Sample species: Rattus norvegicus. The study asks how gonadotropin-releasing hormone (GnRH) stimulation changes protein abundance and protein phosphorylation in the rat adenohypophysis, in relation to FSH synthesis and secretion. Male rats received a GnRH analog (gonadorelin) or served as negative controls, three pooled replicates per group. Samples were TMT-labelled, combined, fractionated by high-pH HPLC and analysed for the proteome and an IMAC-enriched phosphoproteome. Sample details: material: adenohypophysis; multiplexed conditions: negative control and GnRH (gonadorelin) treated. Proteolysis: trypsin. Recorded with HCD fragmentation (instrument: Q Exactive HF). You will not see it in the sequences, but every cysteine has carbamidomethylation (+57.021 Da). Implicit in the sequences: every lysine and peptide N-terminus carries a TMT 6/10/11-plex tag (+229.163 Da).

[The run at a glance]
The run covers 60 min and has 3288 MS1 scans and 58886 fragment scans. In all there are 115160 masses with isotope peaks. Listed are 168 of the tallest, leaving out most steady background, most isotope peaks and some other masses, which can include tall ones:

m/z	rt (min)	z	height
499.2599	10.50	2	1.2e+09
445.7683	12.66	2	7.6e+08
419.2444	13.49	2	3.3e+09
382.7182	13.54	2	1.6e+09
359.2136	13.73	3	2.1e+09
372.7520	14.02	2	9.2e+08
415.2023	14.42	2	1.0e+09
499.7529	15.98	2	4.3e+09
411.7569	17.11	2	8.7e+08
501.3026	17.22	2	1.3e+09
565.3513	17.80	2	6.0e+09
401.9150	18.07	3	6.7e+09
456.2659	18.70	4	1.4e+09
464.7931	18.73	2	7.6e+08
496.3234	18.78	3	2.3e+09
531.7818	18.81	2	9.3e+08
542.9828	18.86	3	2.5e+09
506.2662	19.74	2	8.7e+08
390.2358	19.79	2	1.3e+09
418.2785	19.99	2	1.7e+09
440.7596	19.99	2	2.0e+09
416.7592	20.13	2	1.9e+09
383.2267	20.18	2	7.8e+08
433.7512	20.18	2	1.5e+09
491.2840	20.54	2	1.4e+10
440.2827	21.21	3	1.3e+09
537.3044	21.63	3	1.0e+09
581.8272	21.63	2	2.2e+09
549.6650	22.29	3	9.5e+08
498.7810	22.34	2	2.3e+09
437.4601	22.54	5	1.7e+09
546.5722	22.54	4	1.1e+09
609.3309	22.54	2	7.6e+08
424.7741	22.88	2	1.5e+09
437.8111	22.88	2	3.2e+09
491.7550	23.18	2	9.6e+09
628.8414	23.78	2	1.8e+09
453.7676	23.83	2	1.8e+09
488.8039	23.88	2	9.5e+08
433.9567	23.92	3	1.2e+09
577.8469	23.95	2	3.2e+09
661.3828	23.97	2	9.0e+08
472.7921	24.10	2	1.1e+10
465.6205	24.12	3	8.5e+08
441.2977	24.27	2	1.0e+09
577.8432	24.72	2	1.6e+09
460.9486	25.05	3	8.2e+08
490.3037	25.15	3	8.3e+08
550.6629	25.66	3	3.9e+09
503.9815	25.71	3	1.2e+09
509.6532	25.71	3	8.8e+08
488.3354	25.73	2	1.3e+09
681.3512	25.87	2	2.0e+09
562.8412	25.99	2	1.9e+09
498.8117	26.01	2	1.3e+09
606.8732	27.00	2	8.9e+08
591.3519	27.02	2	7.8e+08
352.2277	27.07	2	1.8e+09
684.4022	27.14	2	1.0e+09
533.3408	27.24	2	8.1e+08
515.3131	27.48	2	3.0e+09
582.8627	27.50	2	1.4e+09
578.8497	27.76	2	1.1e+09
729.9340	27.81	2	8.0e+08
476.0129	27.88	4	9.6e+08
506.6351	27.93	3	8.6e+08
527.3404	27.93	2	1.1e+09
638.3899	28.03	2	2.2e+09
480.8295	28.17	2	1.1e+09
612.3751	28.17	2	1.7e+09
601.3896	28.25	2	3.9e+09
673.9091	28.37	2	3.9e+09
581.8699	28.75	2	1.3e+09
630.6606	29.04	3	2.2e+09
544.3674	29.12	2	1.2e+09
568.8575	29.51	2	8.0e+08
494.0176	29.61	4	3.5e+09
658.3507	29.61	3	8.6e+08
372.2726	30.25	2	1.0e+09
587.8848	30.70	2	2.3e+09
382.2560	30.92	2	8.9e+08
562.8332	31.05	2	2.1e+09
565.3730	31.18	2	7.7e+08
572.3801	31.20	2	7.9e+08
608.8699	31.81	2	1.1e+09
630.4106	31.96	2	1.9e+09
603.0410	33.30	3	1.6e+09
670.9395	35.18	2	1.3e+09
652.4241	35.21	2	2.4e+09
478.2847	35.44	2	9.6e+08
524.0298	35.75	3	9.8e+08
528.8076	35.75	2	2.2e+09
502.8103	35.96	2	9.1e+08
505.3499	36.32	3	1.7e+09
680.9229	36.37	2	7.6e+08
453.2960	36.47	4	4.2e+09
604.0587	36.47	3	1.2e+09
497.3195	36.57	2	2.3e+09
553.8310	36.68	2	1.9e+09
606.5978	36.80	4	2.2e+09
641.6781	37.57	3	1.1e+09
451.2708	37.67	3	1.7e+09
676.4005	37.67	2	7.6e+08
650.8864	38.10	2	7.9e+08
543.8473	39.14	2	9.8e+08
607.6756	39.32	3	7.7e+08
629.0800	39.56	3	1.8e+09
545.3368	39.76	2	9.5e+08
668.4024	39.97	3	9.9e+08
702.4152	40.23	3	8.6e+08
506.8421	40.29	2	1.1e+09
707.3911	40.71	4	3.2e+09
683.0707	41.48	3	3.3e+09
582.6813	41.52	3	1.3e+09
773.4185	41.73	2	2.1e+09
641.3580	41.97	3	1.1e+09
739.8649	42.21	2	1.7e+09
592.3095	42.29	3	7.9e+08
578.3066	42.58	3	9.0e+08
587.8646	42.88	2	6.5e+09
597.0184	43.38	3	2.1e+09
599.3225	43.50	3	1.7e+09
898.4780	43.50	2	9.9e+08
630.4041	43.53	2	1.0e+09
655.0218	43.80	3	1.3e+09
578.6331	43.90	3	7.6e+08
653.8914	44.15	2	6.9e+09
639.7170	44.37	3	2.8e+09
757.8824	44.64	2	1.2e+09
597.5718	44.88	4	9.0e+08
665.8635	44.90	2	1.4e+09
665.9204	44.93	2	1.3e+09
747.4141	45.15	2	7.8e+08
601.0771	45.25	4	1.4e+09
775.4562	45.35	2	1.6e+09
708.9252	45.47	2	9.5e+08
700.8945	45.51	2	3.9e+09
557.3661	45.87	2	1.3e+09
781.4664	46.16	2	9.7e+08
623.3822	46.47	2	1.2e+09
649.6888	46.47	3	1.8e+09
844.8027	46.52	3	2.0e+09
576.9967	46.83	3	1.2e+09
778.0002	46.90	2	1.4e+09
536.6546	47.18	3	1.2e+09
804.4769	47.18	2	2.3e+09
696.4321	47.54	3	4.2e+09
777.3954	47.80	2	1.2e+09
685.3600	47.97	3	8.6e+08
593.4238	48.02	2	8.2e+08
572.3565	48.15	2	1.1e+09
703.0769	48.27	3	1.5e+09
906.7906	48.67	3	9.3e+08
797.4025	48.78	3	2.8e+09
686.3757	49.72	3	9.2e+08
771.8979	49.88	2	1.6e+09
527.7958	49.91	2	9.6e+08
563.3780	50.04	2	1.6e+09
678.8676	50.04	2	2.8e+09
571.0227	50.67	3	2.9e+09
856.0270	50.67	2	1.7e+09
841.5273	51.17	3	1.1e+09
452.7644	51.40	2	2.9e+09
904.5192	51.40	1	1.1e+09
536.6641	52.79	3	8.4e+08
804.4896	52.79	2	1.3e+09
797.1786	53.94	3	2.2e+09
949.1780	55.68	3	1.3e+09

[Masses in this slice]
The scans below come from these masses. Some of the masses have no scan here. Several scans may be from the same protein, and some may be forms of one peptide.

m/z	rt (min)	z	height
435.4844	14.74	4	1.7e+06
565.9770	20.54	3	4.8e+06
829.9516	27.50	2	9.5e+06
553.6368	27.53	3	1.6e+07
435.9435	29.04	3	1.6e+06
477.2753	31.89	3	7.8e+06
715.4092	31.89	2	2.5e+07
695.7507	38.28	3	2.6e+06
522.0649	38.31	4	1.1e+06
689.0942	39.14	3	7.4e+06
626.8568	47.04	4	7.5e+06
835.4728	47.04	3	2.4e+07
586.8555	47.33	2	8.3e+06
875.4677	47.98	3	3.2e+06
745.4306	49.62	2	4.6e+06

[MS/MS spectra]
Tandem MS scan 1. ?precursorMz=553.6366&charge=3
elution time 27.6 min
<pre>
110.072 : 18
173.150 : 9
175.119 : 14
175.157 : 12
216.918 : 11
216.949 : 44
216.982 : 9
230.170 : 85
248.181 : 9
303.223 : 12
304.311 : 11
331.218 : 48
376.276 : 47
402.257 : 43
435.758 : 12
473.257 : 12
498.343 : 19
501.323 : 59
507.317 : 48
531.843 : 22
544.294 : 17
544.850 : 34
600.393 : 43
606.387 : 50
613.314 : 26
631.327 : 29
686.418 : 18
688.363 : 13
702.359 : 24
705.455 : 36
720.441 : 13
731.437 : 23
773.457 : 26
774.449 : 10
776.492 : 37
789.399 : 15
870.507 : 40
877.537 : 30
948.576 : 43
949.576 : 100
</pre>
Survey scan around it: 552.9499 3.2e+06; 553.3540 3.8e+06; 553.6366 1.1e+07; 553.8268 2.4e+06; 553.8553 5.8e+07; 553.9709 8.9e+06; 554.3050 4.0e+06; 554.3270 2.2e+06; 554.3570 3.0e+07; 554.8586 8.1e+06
Candidates: {"GDAASASPSSTPLIR": "very high"}
Protein: SKI2 subunit of superkiller complex (Skic2, A0ABK0KVJ4)
Marked peaks:
175.119: y1
498.343: y4
686.418: y6
773.457: y7
870.507: y8
435.758: y8 2+
473.257: b3
544.294: b4
631.327: b5
702.359: b6
789.399: b7
613.314: b5-H2O
230.170: intact tag

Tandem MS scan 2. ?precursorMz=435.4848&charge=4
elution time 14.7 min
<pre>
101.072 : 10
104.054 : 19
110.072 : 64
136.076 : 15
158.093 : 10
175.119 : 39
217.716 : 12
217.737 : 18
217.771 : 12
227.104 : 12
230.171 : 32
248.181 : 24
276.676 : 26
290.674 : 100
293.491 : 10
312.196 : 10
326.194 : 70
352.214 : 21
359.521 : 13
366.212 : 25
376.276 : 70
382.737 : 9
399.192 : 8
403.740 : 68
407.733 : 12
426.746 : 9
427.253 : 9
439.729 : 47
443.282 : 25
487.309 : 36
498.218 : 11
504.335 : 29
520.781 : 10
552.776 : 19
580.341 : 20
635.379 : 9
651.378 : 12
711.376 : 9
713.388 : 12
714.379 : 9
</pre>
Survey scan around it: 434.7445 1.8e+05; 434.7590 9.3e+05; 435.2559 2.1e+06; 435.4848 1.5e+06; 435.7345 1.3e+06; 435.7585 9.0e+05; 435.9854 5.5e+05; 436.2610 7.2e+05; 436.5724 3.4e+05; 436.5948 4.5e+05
Candidates: {"IHNHM(ox)PEMQK": "very high"}
Protein: OXA1L, mitochondrial inner membrane protein (Oxa1l, D3ZRH1)
Marked peaks:
376.276: y1
504.335: y2
635.379: y3
366.212: b4 2+
439.729: b5 2+
293.491: b5 3+
552.776: b7 2+
487.309: y2-NH3
101.072: immonium Q
104.054: immonium M
110.072: immonium H
230.171: intact tag

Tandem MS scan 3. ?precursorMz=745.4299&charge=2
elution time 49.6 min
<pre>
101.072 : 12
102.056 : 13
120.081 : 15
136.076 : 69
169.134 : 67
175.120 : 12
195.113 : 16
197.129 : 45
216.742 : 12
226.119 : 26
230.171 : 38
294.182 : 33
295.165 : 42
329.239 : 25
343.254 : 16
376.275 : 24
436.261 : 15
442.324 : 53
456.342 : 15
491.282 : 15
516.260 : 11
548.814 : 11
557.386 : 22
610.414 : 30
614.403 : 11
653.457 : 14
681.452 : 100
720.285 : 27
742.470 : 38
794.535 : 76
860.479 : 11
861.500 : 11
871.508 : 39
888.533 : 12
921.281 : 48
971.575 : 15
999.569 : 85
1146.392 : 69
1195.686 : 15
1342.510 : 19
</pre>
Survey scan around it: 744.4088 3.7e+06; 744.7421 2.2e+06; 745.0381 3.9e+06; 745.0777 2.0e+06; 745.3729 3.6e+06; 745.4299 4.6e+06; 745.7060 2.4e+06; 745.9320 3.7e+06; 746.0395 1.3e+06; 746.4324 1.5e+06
Candidates: {"LLTGQEQPVYL": "very high"}
Protein: Amyloid-beta A4 precursor protein-binding family A member 3 (Apba3, O70248)
Marked peaks:
295.165: y2
491.282: y4
343.254: b1
456.342: b2
557.386: b3
614.403: b4
742.470: b5
871.508: b6
999.569: b7
1195.686: b9
971.575: a7
101.072: immonium Q
102.056: immonium E
136.076: immonium Y
230.171: intact tag

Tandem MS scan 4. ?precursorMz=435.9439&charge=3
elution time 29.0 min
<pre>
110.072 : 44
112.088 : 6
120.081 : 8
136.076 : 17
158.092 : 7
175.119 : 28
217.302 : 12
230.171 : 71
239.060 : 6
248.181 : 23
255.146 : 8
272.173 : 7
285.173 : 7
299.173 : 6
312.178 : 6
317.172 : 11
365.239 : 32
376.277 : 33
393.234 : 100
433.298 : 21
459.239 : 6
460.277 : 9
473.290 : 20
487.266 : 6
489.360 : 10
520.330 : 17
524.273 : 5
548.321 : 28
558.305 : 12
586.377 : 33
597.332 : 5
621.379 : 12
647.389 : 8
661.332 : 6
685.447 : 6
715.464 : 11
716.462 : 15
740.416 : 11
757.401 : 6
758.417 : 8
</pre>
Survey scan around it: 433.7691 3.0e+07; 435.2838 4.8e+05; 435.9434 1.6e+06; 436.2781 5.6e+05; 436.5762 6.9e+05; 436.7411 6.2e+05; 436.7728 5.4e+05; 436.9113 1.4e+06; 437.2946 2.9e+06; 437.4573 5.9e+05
Candidates: {"ATALVTSGK": "very high"}
Protein: Ubiquitin-associated protein 2 (Ubap2, A0A0G2JYI7)
Marked peaks:
376.277: y1
433.298: y2
520.330: y3
621.379: y4
473.290: b3
586.377: b4
685.447: b5
230.171: intact tag

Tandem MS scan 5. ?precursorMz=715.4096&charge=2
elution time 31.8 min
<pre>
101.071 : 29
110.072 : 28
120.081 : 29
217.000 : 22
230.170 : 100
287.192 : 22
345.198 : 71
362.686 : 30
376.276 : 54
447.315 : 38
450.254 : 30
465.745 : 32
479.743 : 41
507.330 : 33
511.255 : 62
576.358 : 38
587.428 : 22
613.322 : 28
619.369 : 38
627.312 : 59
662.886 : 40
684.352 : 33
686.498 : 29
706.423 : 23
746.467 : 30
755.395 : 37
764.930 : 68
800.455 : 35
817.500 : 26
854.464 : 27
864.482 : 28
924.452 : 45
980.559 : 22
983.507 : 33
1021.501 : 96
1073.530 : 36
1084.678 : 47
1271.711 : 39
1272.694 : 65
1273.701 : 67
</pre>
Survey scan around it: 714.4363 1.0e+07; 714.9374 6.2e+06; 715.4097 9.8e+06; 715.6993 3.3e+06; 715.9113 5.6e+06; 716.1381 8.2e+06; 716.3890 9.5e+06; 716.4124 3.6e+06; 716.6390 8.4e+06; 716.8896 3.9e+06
Candidates: {"GYYAAVEAK": "very high"}
Protein: SKI2 subunit of superkiller complex (Skic2, A0ABK0KVJ4)
Marked peaks:
376.276: y1
447.315: y2
576.358: y3
746.467: y5
817.500: y6
980.559: y7
287.192: b1
450.254: b2
613.322: b3
684.352: b4
755.395: b5
854.464: b6
983.507: b7
230.170: intact tag

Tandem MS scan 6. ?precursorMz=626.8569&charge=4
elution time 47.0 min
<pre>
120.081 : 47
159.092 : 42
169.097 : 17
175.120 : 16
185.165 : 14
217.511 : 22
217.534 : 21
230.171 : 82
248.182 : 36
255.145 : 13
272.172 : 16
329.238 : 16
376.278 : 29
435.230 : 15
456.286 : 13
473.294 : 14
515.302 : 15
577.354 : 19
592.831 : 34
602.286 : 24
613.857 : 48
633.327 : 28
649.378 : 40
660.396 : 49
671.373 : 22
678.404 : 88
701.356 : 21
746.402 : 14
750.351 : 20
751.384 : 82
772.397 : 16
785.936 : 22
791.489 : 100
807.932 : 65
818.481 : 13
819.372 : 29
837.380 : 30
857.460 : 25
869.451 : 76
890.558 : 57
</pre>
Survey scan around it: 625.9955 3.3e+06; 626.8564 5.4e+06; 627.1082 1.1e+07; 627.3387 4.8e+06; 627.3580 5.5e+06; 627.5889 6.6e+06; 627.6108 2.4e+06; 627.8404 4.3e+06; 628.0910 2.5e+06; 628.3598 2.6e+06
Candidates: {"VFTTLVLCDKPAVSENPR": "very high"}
Protein: SKI2 subunit of superkiller complex (Skic2, A0ABK0KVJ4)
Marked peaks:
175.120: y1
272.172: y2
602.286: y5
701.356: y6
772.397: y7
869.451: y8
435.230: y8 2+
613.857: y9 2+
671.373: y10 2+
751.384: y11 2+
807.932: y12 2+
857.460: y13 2+
329.238: b1
577.354: b3
678.404: b4
791.489: b5
890.558: b6
818.481: b10 2+
255.145: y2-NH3
660.396: b4-H2O
169.097: int PA
473.294: int DK
633.327: int CDK
120.081: immonium F
230.171: intact tag

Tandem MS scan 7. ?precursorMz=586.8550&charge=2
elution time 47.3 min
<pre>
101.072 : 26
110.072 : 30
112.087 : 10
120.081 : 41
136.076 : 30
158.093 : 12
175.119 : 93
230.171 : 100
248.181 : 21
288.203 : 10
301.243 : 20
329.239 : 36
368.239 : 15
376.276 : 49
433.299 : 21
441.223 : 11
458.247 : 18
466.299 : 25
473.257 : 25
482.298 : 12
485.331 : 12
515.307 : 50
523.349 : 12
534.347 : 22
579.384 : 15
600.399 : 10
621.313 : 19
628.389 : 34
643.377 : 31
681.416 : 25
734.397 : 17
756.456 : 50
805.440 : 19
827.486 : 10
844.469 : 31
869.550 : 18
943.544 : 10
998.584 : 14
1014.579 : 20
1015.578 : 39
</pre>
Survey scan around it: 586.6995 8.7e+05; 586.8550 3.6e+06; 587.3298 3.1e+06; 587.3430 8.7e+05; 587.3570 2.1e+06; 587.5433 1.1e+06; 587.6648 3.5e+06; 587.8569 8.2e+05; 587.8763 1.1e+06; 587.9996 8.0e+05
Candidates: {"VWQILER": "low"}
Protein: Phosphorylase b kinase regulatory subunit (Phkb, Q5RKH5), if the peptide is right
Marked peaks:
175.119: y1
844.469: y6
329.239: b1
643.377: b3
756.456: b4
869.550: b5
998.584: b6
158.093: y1-NH3
301.243: a1
101.072: immonium Q
112.087: immonium R-NH3
230.171: intact tag

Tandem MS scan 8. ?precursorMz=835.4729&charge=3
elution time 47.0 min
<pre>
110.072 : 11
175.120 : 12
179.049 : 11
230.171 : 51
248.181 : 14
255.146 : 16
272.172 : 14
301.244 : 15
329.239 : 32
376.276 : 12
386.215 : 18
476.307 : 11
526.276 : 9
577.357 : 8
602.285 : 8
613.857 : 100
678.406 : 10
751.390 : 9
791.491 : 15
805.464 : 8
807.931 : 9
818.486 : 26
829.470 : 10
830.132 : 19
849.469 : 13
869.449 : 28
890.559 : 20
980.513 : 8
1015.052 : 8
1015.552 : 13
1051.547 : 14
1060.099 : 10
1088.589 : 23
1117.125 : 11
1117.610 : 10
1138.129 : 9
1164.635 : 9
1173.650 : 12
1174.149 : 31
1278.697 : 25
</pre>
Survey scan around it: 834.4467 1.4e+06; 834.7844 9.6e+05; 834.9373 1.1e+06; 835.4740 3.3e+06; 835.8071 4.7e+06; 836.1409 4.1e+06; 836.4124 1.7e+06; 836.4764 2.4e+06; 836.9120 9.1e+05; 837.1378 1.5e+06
Same neutral mass as scan 6, in a different charge state and at about the same time. Recurring here: scan 6's b10 2+, y1, y2, y5, y8, y9 2+, y11 2+ and y12 2+.
Candidates: {"VFTTLVLCDKPAVSENPR": "very high"}
Protein: SKI2 subunit of superkiller complex (Skic2, A0ABK0KVJ4)
Marked peaks:
175.120: y1
272.172: y2
386.215: y3
602.285: y5
869.449: y8
613.857: y9 2+
751.390: y11 2+
807.931: y12 2+
1015.052: y16 2+
1088.589: y17 2+
329.239: b1
476.307: b2
577.357: b3
678.406: b4
791.491: b5
890.559: b6
1278.697: b9
818.486: b10 2+
1060.099: b15 2+
1117.125: b16 2+
255.146: y2-NH3
301.244: a1
829.470: parent-H2O 3+
230.171: intact tag
1015.552: y16 2+ isotope

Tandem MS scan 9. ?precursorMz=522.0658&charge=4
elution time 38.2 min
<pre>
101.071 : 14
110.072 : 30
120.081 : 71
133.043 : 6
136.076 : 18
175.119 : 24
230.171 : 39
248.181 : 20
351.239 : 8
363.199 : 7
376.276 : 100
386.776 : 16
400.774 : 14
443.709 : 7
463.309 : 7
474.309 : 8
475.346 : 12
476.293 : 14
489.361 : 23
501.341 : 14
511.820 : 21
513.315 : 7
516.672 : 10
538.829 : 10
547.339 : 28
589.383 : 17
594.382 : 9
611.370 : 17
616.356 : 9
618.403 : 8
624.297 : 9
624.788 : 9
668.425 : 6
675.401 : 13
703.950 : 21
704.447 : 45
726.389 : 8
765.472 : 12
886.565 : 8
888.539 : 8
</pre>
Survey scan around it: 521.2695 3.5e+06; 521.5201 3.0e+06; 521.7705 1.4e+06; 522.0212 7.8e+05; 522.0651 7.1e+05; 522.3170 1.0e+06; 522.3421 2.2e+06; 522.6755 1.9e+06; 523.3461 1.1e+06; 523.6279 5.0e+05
Candidates: {"ARPGVLQAAQQFNVK": "very high"}
Protein: Synaptotagmin-13 (Syt13, Q925B5)
Marked peaks:
376.276: y1
475.346: y2
589.383: y3
511.820: b8 2+
547.339: b9 2+
611.370: b10 2+
675.401: b11 2+
538.829: b9-NH3 2+
101.071: immonium Q
120.081: immonium F
230.171: intact tag

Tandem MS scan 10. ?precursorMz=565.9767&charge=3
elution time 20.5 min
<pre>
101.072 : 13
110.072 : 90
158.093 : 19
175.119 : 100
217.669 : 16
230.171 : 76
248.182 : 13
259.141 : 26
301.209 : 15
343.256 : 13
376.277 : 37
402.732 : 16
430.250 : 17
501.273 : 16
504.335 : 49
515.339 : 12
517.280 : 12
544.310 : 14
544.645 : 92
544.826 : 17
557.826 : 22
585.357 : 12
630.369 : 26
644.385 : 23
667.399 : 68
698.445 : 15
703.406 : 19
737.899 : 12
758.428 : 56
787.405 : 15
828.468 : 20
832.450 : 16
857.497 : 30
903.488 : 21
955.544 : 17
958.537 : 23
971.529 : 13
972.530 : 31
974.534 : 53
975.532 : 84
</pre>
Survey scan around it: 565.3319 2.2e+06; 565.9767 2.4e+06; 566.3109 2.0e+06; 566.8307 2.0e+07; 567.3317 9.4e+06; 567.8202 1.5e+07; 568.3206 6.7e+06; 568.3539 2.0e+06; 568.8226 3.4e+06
Candidates: {"ATIEM(ox)THYQK": "very high"}
Protein: OXA1L, mitochondrial inner membrane protein (Oxa1l, D3ZRH1)
Marked peaks:
376.277: y1
504.335: y2
667.399: y3
402.732: y4 2+
301.209: b1
515.339: b3
644.385: b4
828.468: b6-CH4SO
544.645: parent-CH4SO 3+
101.072: immonium Q
110.072: immonium H
230.171: intact tag
Probable second peptide in the scan: AESLQVTR [z=2] - y1 175.119, b2 430.250, b3 517.280, b4 630.369, y6 703.406, b5 758.428, y7 832.450, b6 857.497, b7 958.537

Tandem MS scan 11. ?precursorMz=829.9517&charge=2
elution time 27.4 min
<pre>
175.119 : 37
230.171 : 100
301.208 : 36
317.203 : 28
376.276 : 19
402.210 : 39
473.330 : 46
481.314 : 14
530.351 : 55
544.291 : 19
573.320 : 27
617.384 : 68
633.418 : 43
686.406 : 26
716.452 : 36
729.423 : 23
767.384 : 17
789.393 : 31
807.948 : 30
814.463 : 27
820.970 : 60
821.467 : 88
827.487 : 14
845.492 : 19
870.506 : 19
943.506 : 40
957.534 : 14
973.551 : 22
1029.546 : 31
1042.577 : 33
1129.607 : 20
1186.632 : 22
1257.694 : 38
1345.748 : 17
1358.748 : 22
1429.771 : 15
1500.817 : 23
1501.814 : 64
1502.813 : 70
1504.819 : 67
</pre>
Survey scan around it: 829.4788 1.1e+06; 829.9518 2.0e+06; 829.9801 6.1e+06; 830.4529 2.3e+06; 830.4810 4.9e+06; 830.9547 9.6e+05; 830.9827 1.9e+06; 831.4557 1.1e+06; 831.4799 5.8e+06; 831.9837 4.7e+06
The same neutral mass as scan 1, in a different charge state and at about the same time. The peaks in common include that scan's b4, b7, y1, y6 and y8.
Candidates: {"GDAASASPSSTPLIR": "very high"}
Protein: SKI2 subunit of superkiller complex (Skic2, A0ABK0KVJ4)
Marked peaks:
175.119: y1
686.406: y6
870.506: y8
957.534: y9
1186.632: y12
1257.694: y13
544.291: b4
789.393: b7
481.314: y4-NH3
230.171: intact tag

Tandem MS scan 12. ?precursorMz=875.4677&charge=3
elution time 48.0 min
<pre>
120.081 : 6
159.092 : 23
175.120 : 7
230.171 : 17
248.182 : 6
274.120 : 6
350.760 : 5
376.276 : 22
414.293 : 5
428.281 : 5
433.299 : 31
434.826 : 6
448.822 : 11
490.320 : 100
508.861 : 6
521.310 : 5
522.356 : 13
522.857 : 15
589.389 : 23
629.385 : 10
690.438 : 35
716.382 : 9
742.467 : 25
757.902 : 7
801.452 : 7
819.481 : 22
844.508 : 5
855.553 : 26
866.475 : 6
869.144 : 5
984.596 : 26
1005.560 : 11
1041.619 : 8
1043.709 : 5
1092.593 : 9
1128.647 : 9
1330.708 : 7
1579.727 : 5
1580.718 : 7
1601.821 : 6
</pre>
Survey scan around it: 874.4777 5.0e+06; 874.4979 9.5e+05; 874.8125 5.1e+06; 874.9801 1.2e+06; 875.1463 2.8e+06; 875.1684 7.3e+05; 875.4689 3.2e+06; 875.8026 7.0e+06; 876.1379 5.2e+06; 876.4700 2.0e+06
Candidates: {"AINTLLEGSSDTTSWETVGGK": "very high"}
Protein: Ubiquitin-associated protein 2 (Ubap2, A0A0G2JYI7)
Marked peaks:
376.276: y1
433.299: y2
490.320: y3
589.389: y4
690.438: y5
819.481: y6
1005.560: y7
1092.593: y8
414.293: b2
629.385: b4
742.467: b5
855.553: b6
984.596: b7
1041.619: b8
1128.647: b9
1330.708: b11
1601.821: b14-H2O
274.120: int SW
159.092: immonium W
230.171: intact tag

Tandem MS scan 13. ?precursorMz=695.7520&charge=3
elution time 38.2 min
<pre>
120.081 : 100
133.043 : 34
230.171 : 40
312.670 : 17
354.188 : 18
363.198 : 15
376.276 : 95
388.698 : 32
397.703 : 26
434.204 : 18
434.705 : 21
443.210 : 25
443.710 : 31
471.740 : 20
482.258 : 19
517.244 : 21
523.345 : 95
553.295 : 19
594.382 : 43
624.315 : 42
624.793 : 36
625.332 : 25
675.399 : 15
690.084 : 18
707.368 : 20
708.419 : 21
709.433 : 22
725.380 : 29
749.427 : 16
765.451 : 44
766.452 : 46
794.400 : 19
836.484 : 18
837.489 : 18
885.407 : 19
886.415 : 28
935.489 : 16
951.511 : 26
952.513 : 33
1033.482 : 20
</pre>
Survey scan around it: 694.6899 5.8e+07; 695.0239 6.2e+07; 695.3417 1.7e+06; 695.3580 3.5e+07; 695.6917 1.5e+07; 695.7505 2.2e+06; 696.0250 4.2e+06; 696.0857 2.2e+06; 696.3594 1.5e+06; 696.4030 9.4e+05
Candidates: {"ARPGVLQAAQQFNVK": "low", "AVYSRTFTWLVRK": "very low"}
The fragments do not clearly separate these candidates.
Protein: Synaptotagmin-13 (Syt13, Q925B5), if the peptide is right
Marked peaks for the leading candidate:
376.276: y1
766.452: y12 2+
675.399: b11 2+
690.084: parent-NH3 3+
120.081: immonium F
230.171: intact tag
Probable second peptide in the scan: HDAATCFVDAGNAFK [z=3] - b2 482.258, y2 523.345, b3 553.295, y3 594.382, y4 708.419, b5 725.380, y5 765.451, y6 836.484, b6 885.407, y7 951.511

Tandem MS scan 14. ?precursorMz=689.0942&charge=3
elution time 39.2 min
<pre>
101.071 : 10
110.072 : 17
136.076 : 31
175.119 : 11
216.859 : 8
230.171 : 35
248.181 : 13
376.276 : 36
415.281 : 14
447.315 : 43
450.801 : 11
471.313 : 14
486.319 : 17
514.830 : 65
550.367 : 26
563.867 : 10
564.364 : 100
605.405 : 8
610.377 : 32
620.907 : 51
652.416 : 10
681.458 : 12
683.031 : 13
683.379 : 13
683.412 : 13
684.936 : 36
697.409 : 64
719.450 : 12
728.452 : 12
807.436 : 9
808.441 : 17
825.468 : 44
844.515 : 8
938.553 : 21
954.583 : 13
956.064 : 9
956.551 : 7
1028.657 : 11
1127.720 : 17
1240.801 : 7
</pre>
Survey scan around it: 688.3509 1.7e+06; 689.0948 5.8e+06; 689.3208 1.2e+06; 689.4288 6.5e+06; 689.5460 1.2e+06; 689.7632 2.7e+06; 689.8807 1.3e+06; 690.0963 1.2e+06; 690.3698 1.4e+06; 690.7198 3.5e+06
Candidates: {"KIEAAGVIQSYAK": "very high"}
Protein: Pericentriolar material 1 (Pcm1, A0A8I5ZUW5)
Marked peaks:
376.276: y1
447.315: y2
610.377: y3
697.409: y4
825.468: y5
938.553: y6
683.379: y11 2+
415.281: b3 2+
450.801: b4 2+
486.319: b5 2+
1028.657: b6
514.830: b6 2+
1127.720: b7
564.364: b7 2+
1240.801: b8
620.907: b8 2+
684.936: b9 2+
728.452: b10 2+
808.441: y5-NH3
719.450: b10-H2O 2+
683.412: parent-NH3 3+
101.071: immonium Q
136.076: immonium Y
230.171: intact tag

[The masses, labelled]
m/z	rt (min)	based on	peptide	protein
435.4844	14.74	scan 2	IHNHM(ox)PEMQK	Oxa1l
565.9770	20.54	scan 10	ATIEM(ox)THYQK	Oxa1l
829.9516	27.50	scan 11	GDAASASPSSTPLIR	Skic2
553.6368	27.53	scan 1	GDAASASPSSTPLIR	Skic2
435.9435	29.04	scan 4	ATALVTSGK	Ubap2
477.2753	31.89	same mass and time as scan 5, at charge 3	GYYAAVEAK	Skic2
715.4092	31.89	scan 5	GYYAAVEAK	Skic2
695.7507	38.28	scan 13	ARPGVLQAAQQFNVK (uncertain)	Syt13, if the peptide is right
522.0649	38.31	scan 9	ARPGVLQAAQQFNVK	Syt13
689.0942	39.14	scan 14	KIEAAGVIQSYAK	Pcm1
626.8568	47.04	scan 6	VFTTLVLCDKPAVSENPR	Skic2
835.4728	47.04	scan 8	VFTTLVLCDKPAVSENPR	Skic2
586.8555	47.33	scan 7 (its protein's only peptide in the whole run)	VWQILER (uncertain)	Phkb, if the peptide is right (rests on one peptide)
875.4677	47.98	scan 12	AINTLLEGSSDTTSWETVGGK	Ubap2
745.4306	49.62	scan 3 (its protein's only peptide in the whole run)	LLTGQEQPVYL	Apba3 (rests on one peptide)

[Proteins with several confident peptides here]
- Scans 1, 5, 6, 8 and 11: 3 peptides of SKI2 subunit of superkiller complex (Skic2, A0ABK0KVJ4). These scans cover residues 236-250, 514-522 and 867-884 of its 1244 residues.
- Scans 2 and 10: 2 peptides of OXA1L, mitochondrial inner membrane protein (Oxa1l, D3ZRH1). These scans cover residues 230-239 and 259-268 of its 499 residues.
- Scans 4 and 12: 2 peptides of Ubiquitin-associated protein 2 (Ubap2, A0A0G2JYI7). These scans cover residues 103-123 and 813-821 of its 1147 residues.